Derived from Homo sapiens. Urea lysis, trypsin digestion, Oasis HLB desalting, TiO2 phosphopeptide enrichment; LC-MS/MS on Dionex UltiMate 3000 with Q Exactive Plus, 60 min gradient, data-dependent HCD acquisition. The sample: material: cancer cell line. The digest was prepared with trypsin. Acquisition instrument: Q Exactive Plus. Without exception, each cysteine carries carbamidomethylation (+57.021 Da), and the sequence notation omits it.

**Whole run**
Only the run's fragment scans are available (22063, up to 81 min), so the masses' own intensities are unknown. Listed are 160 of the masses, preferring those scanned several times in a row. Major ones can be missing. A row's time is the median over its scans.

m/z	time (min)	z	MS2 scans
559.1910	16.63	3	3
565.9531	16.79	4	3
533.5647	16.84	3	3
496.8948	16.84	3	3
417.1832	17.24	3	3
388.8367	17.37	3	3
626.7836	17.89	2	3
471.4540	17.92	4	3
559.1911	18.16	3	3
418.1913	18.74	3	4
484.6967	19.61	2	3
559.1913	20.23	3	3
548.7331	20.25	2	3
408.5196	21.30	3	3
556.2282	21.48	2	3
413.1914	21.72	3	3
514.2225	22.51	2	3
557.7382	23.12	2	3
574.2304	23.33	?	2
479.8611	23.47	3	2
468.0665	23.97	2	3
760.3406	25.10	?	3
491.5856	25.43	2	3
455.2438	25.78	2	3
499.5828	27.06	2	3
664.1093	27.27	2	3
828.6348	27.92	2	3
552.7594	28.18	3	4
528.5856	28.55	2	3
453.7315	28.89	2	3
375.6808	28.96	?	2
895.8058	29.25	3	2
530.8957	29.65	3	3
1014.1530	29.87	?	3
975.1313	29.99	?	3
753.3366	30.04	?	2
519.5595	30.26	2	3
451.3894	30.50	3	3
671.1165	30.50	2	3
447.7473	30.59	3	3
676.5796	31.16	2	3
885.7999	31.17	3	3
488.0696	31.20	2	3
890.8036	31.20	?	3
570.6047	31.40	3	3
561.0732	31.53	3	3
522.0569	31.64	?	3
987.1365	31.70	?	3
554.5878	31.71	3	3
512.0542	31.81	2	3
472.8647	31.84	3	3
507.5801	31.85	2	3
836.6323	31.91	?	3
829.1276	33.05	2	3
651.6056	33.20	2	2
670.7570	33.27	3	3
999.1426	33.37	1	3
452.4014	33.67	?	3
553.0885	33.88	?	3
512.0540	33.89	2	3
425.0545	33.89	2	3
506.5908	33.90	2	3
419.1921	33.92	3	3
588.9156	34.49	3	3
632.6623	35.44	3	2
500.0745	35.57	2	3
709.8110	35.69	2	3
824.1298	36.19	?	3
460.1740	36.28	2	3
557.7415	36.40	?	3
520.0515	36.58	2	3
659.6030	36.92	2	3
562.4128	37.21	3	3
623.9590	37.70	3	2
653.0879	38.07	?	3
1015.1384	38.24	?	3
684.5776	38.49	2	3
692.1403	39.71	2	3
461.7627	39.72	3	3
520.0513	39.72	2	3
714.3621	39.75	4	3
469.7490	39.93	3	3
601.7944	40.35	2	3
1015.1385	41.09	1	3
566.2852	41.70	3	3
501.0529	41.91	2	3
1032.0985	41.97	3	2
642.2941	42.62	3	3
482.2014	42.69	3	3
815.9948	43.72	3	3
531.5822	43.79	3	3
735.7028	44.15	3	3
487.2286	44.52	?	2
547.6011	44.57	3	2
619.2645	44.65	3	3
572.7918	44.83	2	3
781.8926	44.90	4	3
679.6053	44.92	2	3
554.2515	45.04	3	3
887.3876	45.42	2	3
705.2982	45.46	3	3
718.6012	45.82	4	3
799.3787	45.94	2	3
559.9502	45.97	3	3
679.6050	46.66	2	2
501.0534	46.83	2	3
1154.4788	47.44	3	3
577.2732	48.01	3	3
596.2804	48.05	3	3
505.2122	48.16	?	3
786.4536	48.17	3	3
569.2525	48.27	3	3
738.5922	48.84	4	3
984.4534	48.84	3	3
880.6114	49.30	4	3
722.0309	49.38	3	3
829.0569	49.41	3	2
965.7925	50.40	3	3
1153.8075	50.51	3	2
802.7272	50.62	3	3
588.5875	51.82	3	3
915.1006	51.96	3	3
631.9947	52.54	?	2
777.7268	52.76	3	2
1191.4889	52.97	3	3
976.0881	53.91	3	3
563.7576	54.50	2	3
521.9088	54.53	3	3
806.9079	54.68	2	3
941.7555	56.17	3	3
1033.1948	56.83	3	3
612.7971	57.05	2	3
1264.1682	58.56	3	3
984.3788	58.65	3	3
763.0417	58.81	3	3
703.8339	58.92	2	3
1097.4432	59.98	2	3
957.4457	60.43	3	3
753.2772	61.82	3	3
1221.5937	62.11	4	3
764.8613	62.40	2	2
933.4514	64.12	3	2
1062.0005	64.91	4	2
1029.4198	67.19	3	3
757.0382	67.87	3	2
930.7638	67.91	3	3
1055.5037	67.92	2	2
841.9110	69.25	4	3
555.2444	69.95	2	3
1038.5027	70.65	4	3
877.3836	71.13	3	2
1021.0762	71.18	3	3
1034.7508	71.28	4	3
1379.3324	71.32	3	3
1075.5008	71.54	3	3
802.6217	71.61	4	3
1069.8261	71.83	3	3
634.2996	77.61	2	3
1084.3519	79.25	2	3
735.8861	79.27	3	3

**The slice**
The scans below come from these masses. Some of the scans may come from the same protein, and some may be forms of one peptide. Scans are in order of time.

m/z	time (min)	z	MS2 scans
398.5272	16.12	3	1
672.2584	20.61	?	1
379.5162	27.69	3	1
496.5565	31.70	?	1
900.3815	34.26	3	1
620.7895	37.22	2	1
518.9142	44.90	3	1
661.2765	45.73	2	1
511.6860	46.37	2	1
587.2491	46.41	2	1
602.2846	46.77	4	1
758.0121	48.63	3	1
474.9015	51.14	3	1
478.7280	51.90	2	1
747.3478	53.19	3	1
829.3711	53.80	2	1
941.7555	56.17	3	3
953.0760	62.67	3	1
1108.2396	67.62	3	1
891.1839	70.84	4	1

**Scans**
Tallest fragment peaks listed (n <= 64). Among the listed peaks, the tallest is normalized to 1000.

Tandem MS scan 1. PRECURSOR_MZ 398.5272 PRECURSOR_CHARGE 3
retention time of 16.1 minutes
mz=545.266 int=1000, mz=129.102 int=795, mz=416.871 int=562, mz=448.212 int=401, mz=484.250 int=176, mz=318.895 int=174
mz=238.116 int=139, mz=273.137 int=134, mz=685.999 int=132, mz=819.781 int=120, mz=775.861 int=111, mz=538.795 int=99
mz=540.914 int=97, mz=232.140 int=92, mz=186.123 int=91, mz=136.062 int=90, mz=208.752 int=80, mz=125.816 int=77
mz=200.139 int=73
Fragment matches:
ion	m/z
y5+	545.266
y4+	448.212
y10-H3PO4++	484.250
y5++	273.137
y2+	232.140
b2+	186.123
internal AK	200.139
Interpretation: KGS[Phospho]PAKPSEGR - 99%
Source protein: Isoform 2 of NADH dehydrogenase [ubiquinone] flavoprotein 3, mitochondrial (NDUFV3, P56181-2)

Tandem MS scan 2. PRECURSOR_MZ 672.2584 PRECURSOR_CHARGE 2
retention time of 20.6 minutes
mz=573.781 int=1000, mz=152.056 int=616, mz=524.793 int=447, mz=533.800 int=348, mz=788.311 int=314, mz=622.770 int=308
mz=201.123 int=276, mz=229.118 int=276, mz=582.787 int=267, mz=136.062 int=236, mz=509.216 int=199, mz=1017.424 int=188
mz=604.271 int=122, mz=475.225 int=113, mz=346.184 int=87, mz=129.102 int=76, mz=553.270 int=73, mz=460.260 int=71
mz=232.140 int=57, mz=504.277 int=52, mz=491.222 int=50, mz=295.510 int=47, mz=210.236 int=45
Fragment matches:
ion	m/z
y7-H3PO4+	788.311
a2+	201.123
b2+	229.118
y9-H3PO4++	509.216
y9-H3PO4+	1017.424
y5+	604.271
y4+	475.225
y3+	346.184
y2+	232.140
Interpretation: VETQS[Phospho]DEENGR - 95%
Source protein: DNA-binding protein Ikaros (IKZF1, Q13422)

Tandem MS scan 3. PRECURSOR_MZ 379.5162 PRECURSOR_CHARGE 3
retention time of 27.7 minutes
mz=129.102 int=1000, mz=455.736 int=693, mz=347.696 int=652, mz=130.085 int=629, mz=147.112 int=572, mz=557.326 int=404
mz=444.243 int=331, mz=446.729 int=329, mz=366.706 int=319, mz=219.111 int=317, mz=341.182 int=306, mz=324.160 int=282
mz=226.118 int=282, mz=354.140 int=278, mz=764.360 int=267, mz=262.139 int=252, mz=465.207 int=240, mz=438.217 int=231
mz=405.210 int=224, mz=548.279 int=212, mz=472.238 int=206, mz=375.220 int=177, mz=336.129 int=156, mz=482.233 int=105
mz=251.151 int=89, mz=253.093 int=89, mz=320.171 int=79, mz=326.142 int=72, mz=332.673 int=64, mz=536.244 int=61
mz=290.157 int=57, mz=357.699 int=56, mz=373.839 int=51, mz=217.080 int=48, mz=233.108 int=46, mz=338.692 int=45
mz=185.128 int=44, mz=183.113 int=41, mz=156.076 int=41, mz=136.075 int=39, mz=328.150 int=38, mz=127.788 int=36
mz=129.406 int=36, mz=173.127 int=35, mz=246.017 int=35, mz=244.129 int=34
Fragment matches:
ion	m/z
y1-H2O+	129.102
y8-H3PO4++	455.736
y6-H3PO4++	347.696
y1-NH3+	130.085
y1+	147.112
y5-H3PO4+	557.326
y4-H3PO4+	444.243
b8-H3PO4++	446.729
internal TDH	354.140
y2+	262.139
b4-NH3+	465.207
y7-H3PO4++	405.210
y3+	375.220
internal TDH-H2O	336.129
b4+	482.233
internal HL	251.151
internal DH	253.093
b6-H3PO4++	332.673
parent-NH3+++	373.839
internal TD	217.080
b4-NH3++	233.108
y5++	328.150
y2-H2O+	244.129
Interpretation: KTDHLS[Phospho]LDK - 99%
Source protein: Arf-GAP with SH3 domain, ANK repeat and PH domain-containing protein 1 (ASAP1, Q9ULH1)

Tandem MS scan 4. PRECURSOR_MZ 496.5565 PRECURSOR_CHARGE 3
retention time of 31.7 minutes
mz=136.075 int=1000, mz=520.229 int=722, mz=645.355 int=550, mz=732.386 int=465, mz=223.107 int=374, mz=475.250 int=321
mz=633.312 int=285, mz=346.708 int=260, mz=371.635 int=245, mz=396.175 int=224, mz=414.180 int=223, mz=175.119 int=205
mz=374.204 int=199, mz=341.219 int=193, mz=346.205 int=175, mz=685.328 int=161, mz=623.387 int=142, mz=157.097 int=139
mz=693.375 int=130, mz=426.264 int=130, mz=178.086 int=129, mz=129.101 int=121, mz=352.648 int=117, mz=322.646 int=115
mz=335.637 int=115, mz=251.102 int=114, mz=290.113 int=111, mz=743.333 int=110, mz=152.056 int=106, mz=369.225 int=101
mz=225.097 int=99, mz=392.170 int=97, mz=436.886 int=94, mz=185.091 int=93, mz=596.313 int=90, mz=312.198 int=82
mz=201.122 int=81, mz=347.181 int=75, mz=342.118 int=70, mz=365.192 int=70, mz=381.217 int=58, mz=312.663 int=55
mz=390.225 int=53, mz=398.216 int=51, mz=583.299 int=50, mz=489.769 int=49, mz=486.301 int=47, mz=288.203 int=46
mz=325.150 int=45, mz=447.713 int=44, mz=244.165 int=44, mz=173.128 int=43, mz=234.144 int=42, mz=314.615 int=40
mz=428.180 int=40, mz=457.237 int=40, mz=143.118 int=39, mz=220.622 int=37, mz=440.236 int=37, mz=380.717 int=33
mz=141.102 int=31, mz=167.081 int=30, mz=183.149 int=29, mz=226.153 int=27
Fragment matches:
ion	m/z
y5+	520.229
y6+	633.312
b7++	371.635
y1+	175.119
internal GGLL	341.219
b7-H3PO4++	322.646
b2+	225.097
y3+	392.170
y7-NH3++	365.192
y12-H3PO4++	583.299
b5++	314.615
b8++	428.180
Interpretation: SHS[Phospho]VHGGLLGAGCR - 95%
Source protein: Leucine-rich repeat and fibronectin type-III domain-containing protein 4 (LRFN4, Q6PJG9)

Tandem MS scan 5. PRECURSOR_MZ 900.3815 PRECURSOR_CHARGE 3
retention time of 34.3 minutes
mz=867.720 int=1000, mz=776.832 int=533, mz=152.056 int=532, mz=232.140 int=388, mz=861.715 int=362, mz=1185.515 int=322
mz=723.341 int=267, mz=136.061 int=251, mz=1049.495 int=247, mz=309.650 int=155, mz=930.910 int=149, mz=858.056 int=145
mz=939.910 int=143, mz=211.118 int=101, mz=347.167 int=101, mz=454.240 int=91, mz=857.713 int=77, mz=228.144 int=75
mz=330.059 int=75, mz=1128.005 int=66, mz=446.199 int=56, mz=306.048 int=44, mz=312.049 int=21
Fragment matches:
ion	m/z
parent-H3PO4+++	867.720
y15++	776.832
y2+	232.140
b24-H3PO4++	1185.515
b7+	723.341
b11-H3PO4+	1049.495
y5++	309.650
y19-H3PO4++	939.910
b2-NH3+	211.118
y3+	347.167
b4+	454.240
b2+	228.144
b23-H3PO4++	1128.005
y8++	446.199
Interpretation: ARPEPGDGLSS[Phospho]PAGGSYETGDRDDGR - 85% or other - 15%
Source protein: Myocyte-specific enhancer factor 2D (MEF2D, Q14814)

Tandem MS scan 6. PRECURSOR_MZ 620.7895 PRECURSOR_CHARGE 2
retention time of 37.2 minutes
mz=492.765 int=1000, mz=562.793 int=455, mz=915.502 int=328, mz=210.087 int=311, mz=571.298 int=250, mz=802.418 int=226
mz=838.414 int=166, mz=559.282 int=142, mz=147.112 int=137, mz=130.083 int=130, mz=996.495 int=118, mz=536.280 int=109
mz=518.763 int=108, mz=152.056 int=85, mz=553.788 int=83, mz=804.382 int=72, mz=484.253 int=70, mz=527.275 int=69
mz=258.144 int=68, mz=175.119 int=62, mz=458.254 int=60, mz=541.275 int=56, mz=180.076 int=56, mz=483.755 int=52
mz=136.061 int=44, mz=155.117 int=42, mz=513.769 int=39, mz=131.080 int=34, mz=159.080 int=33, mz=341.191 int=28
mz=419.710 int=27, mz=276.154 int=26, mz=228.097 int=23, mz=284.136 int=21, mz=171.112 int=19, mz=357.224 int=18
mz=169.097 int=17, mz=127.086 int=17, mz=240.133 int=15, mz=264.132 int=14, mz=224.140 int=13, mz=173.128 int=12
Fragment matches:
ion	m/z
y8-H3PO4++	492.765
y7+	915.502
y6+	802.418
y4+	559.282
y1+	147.112
b9-H3PO4+	996.495
y9-H3PO4++	536.280
y2-H2O+	258.144
y7++	458.254
y4-H2O+	541.275
a2+	131.080
internal SRP	341.191
y2+	276.154
b3-H3PO4+	228.097
internal PW	284.136
internal LSR	357.224
Interpretation: ASS[Phospho]LSRPWEK - 98%
Source protein: Pleckstrin homology domain-containing family O member 1 (PLEKHO1, Q53GL0)

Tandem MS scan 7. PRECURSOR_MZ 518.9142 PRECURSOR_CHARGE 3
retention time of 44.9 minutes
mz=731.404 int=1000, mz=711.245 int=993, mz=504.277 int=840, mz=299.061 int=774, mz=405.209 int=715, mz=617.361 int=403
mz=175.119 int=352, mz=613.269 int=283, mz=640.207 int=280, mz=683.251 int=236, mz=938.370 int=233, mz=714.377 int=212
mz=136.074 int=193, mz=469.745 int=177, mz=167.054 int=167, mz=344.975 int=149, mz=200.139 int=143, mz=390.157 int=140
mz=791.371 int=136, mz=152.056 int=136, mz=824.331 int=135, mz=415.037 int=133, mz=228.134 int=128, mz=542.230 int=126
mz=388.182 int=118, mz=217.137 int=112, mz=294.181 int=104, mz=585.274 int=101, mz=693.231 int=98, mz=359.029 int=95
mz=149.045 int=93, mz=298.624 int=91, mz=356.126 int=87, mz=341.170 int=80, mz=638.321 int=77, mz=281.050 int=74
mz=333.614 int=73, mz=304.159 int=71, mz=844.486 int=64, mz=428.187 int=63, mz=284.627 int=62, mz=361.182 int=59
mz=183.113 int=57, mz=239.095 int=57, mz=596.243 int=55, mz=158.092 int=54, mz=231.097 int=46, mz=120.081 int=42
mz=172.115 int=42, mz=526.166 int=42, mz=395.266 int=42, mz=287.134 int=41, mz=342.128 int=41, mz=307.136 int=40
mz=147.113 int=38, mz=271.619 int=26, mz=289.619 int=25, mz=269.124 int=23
Fragment matches:
ion	m/z
y6+	731.404
b6+	711.245
y4+	504.277
y3+	405.209
y5+	617.361
y1+	175.119
b6-H3PO4+	613.269
b5+	640.207
a6+	683.251
b8+	938.370
y6-NH3+	714.377
internal LN-CO	200.139
b7+	824.331
internal LN	228.134
b5-H3PO4+	542.230
y3-NH3+	388.182
b6-H2O+	693.231
b6++	356.126
y2+	304.159
y7+	844.486
b4-H3PO4+	428.187
y1-NH3+	158.092
internal TE	231.097
b4+	526.166
y2-NH3+	287.134
b6-H3PO4++	307.136
b5-H3PO4++	271.619
Interpretation: SRS[Phospho]DNALNLVTER - 65% or S[Phospho]RSDNALNLVTER - 35%
Source protein: Prickle-like protein 1 (PRICKLE1, Q96MT3)

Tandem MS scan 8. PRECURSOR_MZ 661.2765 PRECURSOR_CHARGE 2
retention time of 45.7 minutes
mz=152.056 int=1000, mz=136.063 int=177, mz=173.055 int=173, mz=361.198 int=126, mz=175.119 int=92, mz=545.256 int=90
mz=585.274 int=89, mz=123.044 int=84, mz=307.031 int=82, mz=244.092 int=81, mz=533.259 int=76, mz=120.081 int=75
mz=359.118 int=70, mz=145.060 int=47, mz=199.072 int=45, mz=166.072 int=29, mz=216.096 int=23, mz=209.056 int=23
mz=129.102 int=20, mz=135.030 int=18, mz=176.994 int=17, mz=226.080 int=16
Fragment matches: no ion series assigned
Interpretation: not identified

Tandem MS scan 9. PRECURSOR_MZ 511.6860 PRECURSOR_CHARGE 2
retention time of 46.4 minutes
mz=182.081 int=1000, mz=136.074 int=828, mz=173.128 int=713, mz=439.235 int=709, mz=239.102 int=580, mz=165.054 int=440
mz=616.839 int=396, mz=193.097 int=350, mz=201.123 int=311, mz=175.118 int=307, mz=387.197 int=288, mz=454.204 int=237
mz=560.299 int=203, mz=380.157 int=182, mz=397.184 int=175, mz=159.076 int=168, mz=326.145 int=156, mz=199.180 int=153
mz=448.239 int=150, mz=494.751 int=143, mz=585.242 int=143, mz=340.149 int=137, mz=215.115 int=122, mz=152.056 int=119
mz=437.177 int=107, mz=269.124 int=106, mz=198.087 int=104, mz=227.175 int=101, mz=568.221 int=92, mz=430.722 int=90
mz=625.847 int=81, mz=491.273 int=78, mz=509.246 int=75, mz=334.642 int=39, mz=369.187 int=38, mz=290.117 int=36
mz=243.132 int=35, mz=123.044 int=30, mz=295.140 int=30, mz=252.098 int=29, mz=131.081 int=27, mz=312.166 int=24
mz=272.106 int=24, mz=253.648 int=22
Fragment matches: no ion series assigned
Interpretation: no reliable match

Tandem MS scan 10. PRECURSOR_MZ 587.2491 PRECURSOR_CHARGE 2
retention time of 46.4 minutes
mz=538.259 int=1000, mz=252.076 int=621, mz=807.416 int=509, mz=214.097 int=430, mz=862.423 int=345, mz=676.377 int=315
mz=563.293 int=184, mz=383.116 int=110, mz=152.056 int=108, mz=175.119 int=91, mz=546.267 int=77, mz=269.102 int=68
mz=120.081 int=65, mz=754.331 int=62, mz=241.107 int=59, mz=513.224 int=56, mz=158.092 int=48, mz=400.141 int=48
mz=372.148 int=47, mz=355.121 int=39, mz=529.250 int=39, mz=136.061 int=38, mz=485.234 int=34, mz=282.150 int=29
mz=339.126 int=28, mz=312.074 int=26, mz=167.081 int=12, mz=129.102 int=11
Fragment matches: no ion series assigned
Interpretation: no confident match

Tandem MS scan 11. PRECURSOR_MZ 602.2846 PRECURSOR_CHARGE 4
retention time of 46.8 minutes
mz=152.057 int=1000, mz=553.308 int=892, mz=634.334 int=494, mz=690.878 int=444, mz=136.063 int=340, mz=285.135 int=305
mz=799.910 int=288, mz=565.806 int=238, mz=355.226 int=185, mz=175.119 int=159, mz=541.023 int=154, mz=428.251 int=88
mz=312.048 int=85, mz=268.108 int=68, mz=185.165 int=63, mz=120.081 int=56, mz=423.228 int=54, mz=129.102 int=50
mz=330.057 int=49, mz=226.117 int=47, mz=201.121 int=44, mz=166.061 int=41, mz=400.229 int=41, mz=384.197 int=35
Fragment matches:
ion	m/z
y11++	634.334
y12++	690.878
b2+	285.135
y14++	799.910
y10++	565.806
y1+	175.119
imm. F	120.081
y11+++	423.228
internal PQ	226.117
y3+	400.229
Interpretation: FHVGS[Phospho]AESMLHVRPGGYTPQR - 85% or other - 15%
Source protein: GATOR1 complex protein DEPDC5 (DEPDC5, O75140)

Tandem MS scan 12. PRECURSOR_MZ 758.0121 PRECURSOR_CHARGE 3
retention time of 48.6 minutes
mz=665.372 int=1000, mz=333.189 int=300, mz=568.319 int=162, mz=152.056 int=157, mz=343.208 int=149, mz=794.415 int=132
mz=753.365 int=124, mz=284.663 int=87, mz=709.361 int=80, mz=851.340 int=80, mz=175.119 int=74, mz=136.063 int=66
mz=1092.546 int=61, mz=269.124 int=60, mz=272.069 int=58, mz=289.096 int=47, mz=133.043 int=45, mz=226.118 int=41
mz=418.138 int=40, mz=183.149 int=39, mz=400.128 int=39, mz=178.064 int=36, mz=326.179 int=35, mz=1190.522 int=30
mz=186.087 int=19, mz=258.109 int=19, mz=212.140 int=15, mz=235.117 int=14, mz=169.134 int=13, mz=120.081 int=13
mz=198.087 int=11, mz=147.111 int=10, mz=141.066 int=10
Fragment matches:
ion	m/z
y6+	665.372
y6++	333.189
y5+	568.319
y3+	343.208
y7+	794.415
b7-H3PO4+	753.365
y5++	284.663
b7+	851.340
y1+	175.119
b10-H3PO4+	1092.546
b3-H2O+	269.124
internal CQ	289.096
imm. C(cam)	133.043
internal PQ	226.118
internal ECQ	418.138
internal ECQ-H2O	400.128
y3-NH3+	326.179
b10+	1190.522
b2+	186.087
internal QE	258.109
imm. F	120.081
Interpretation: ANTLS[Phospho]HFPIECQEPPQPAR - 50% or ANT[Phospho]LSHFPIECQEPPQPAR - 40%
Source protein: TBC1 domain family member 1 (TBC1D1, Q86TI0)

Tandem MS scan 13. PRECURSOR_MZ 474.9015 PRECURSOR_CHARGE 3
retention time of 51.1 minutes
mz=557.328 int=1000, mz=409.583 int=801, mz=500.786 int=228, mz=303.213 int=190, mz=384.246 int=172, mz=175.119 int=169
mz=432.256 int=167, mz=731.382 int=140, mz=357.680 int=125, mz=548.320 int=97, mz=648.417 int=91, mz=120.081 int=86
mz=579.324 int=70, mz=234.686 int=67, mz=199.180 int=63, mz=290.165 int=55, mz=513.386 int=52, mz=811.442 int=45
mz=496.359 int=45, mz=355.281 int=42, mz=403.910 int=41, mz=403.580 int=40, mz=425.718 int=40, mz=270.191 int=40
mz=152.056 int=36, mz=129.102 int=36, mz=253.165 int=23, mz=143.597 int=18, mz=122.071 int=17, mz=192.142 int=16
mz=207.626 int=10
Fragment matches:
ion	m/z
y2+	303.213
y1+	175.119
y3+	432.256
imm. F	120.081
y4+	579.324
a2+	199.180
y4++	290.165
b4+	496.359
a3+	355.281
y2-NH3++	143.597
b3++	192.142
y3-H2O++	207.626
Interpretation: ILRLS[Phospho]T[Phospho]FEKR - 95%
Source protein: Serine/threonine-protein kinase 10 (STK10, O94804)

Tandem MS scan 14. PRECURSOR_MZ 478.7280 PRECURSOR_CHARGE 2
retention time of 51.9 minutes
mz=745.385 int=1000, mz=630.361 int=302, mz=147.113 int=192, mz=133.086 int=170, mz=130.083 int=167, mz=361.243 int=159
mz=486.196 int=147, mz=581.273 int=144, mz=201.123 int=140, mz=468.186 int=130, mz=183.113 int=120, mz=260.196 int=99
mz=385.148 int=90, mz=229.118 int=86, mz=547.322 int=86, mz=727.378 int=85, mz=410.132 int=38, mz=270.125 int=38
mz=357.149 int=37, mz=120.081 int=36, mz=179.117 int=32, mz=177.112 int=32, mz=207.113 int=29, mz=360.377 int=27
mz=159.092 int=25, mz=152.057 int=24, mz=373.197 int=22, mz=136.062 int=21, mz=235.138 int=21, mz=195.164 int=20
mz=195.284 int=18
Fragment matches:
ion	m/z
y6-H3PO4+	745.385
y5-H3PO4+	630.361
y1+	147.113
y3+	361.243
a2+	201.123
y2+	260.196
b2+	229.118
y4+	547.322
b3+	410.132
imm. W	159.092
y6-H3PO4++	373.197
Interpretation: LDT[Phospho]WTLK - 99%
Source protein: Myocyte-specific enhancer factor 2D (MEF2D, Q14814)

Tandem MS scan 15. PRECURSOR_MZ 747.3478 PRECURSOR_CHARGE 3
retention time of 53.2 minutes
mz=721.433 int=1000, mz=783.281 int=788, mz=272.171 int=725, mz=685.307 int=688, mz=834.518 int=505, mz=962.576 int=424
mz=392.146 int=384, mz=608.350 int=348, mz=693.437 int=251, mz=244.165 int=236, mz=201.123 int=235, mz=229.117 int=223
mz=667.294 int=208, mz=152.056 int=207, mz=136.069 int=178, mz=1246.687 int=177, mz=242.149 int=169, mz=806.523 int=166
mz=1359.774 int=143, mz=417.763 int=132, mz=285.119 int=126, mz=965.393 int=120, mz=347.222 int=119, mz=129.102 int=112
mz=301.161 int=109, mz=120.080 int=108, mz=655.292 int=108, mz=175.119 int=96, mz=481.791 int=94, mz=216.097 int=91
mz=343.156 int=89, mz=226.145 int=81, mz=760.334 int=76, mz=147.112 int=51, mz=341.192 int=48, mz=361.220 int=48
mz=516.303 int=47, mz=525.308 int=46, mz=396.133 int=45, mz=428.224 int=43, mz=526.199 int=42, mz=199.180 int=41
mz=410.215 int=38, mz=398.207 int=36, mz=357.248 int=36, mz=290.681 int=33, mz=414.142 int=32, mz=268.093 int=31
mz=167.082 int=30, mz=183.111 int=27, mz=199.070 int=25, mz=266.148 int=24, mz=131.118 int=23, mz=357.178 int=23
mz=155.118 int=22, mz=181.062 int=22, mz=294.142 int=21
Fragment matches:
ion	m/z
b7+	721.433
y6+	783.281
y2+	272.171
y6-H3PO4+	685.307
b8+	834.518
b9+	962.576
y6++	392.146
b6+	608.350
a7+	693.437
b12-H3PO4+	1246.687
internal LQ	242.149
a8+	806.523
b13-H3PO4+	1359.774
b8++	417.763
y8-H3PO4+	965.393
b3+	301.161
y1+	175.119
b9++	481.791
internal QS	216.097
y6-H3PO4++	343.156
y3-H3PO4+	341.192
b7++	361.220
b10-H2O++	516.303
b10++	525.308
y4-H3PO4+	428.224
y4+	526.199
Interpretation: GSRPPLILQSQS[Phospho]LPCSS[Phospho]PR - 85% or GSRPPLILQS[Phospho]QSLPCSS[Phospho]PR - 15%
Source protein: Nipped-B-like protein (NIPBL, Q6KC79)

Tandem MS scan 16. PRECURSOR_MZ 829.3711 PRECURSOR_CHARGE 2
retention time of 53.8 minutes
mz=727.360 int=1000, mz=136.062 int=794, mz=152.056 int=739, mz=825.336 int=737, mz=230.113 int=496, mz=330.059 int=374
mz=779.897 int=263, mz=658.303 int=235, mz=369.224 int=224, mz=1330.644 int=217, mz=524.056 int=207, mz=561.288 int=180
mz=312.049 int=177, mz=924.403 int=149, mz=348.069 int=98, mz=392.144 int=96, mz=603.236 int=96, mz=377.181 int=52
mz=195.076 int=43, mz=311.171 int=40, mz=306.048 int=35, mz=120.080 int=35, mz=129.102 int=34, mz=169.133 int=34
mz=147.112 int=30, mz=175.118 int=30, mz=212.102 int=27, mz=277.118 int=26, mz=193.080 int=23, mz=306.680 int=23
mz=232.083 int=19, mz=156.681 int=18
Fragment matches:
ion	m/z
y7-H3PO4+	727.360
y7+	825.336
b2+	230.113
y12-H3PO4+	1330.644
y5+	561.288
y8+	924.403
internal FED	392.144
b5-H2O+	603.236
b3+	377.181
imm. F	120.080
y1-H2O+	129.102
y1+	147.112
b2-H2O+	212.102
internal FE	277.118
Interpretation: TQFEDLVPS[Phospho]PTSEK - 90%
Source protein: Dystrobrevin alpha (DTNA, Q9Y4J8)

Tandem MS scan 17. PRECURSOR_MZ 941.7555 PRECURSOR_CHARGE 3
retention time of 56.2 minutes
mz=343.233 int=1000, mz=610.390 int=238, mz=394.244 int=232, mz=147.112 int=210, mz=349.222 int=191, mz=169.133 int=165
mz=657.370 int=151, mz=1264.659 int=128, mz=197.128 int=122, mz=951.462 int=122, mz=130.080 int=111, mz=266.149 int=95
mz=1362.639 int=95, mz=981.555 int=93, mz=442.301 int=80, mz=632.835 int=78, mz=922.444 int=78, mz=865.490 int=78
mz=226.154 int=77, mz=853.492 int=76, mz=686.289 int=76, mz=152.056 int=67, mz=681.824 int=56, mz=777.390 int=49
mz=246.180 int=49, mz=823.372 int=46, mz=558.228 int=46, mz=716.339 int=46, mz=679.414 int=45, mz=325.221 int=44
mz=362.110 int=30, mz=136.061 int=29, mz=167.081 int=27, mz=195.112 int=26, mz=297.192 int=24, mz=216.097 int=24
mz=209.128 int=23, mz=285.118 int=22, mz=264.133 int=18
Fragment matches: no ion series assigned
Interpretation: no reliable match

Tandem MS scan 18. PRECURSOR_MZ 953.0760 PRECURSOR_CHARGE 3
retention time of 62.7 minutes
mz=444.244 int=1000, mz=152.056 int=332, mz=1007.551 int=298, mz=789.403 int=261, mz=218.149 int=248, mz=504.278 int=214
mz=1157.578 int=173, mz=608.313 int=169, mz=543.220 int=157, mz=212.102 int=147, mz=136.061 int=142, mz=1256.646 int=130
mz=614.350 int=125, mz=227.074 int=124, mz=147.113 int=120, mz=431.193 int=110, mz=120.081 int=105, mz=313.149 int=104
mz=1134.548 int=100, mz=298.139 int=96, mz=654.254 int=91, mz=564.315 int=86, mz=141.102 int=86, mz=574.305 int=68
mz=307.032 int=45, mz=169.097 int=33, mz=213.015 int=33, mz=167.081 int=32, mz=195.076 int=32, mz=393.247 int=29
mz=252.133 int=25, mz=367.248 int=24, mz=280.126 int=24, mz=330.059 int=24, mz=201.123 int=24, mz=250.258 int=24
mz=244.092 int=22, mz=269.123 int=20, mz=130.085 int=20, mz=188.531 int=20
Fragment matches:
ion	m/z
y4+	444.244
y10+	1007.551
y16-H3PO4++	789.403
y2+	218.149
y10++	504.278
b5-H3PO4+	543.220
internal NP	212.102
y6+	614.350
y1+	147.113
internal PGFE	431.193
imm. F	120.081
internal PEA	298.139
internal PPAQGI	564.315
internal PA-CO	141.102
y12-H3PO4++	574.305
internal PA	169.097
internal PEA-H2O	280.126
y2-NH3+	201.123
internal EN	244.092
internal NPG	269.123
y1-NH3+	130.085
Interpretation: MDS[Phospho]NIQGIENPGFEAS[Phospho]PPAQGIPEAK - 90%
Source protein: V-type immunoglobulin domain-containing suppressor of T-cell activation (VSIR, Q9H7M9)

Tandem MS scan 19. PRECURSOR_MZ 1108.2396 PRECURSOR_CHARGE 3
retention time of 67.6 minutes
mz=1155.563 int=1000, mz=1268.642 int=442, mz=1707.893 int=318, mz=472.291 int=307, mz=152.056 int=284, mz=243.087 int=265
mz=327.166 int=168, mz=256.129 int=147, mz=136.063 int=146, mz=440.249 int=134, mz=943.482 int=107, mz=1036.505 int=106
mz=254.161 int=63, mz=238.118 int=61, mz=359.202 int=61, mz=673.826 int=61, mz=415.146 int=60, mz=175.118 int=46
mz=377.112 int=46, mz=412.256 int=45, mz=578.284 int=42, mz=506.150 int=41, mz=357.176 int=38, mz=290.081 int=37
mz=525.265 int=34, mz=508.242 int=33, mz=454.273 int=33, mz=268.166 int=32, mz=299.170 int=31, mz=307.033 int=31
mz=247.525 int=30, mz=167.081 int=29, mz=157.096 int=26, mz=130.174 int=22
Fragment matches:
ion	m/z
y11+	1155.563
y12+	1268.642
y17+	1707.893
y4+	472.291
internal PSAA	327.166
internal PSA	256.129
internal PSAAI	440.249
y9+	943.482
b2+	254.161
internal PSA-H2O	238.118
y3+	359.202
b12++	673.826
y1+	175.118
internal LGQL	412.256
y11++	578.284
internal LNE	357.176
b4+	454.273
internal GLP	268.166
internal LGQ	299.170
internal VG	157.096
Interpretation: RPLSAS[Phospho]LGQLNEVGLPSAAILPDEGAVDLPSR - 70% or RPLS[Phospho]ASLGQLNEVGLPSAAILPDEGAVDLPSR - 20%
Source protein: Roquin-1 (RC3H1, Q5TC82)

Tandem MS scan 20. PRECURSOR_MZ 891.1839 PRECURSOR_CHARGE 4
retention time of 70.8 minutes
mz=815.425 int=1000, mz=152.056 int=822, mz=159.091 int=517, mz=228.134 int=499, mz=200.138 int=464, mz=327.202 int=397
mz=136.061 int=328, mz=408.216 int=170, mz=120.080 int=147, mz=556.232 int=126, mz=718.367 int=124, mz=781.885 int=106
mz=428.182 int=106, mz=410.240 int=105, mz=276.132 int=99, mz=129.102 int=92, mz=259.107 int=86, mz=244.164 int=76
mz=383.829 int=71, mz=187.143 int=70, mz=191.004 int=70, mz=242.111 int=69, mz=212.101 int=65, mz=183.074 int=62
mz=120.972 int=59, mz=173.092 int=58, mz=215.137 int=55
Fragment matches:
ion	m/z
y7+	815.425
b2+	228.134
a2+	200.138
b3+	327.202
y7++	408.216
internal PSQDQ	556.232
y6+	718.367
b4-H2O+	410.240
y1-H2O+	129.102
internal TL-CO	187.143
internal AT	173.092
internal TL	215.137
Interpretation: NLVTLATATTDAAQTLALAQDHS[Phospho]MDIPSQDQLK - 30% or NLVTLATATTDAAQT[Phospho]LALAQDHSMDIPSQDQLK - 10% or NLVTLAT[Phospho]ATTDAAQTLALAQDHSMDIPSQDQLK - 5% or NLVTLATAT[Phospho]TDAAQTLALAQDHSMDIPSQDQLK - 5% or other - 50%
Source protein: Protein Mdm4 (MDM4, O15151), if the peptide is right

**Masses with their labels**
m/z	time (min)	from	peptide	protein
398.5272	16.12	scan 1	KGS[Phospho]PAKPSEGR	NDUFV3
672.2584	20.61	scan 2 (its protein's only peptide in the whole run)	VETQS[Phospho]DEENGR	IKZF1 (rests on one peptide)
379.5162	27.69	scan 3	KTDHLS[Phospho]LDK	ASAP1
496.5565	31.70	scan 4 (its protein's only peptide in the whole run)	SHS[Phospho]VHGGLLGAGCR	LRFN4 (rests on one peptide)
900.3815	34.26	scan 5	ARPEPGDGLSS[Phospho]PAGGSYETGDRDDGR	MEF2D
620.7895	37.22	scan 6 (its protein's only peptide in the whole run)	ASS[Phospho]LSRPWEK	PLEKHO1 (rests on one peptide)
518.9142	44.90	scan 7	SRS[Phospho]DNALNLVTER (site uncertain)	PRICKLE1
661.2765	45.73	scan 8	unassigned	-
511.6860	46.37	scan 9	unassigned	-
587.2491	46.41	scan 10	unassigned	-
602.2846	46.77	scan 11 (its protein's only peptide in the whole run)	FHVGS[Phospho]AESMLHVRPGGYTPQR	DEPDC5 (rests on one peptide)
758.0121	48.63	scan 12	ANTLS[Phospho]HFPIECQEPPQPAR (site uncertain)	TBC1D1
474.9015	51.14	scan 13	ILRLS[Phospho]T[Phospho]FEKR	STK10
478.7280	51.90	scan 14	LDT[Phospho]WTLK	MEF2D
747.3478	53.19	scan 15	GSRPPLILQSQS[Phospho]LPCSS[Phospho]PR (site uncertain)	NIPBL
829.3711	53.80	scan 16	TQFEDLVPS[Phospho]PTSEK	DTNA
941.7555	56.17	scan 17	unassigned	-
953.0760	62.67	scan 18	MDS[Phospho]NIQGIENPGFEAS[Phospho]PPAQGIPEAK	VSIR
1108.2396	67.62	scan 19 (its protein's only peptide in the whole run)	RPLSAS[Phospho]LGQLNEVGLPSAAILPDEGAVDLPSR (site uncertain)	RC3H1 (rests on one peptide)
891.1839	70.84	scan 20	NLVTLATATTDAAQTLALAQDHS[Phospho]MDIPSQDQLK (only a guess)	MDM4, if the peptide is right

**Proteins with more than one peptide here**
- Scans 5 and 14: 2 peptides of Myocyte-specific enhancer factor 2D (MEF2D, Q14814). These scans cover residues 462-487 and 515-521 of its 521 residues.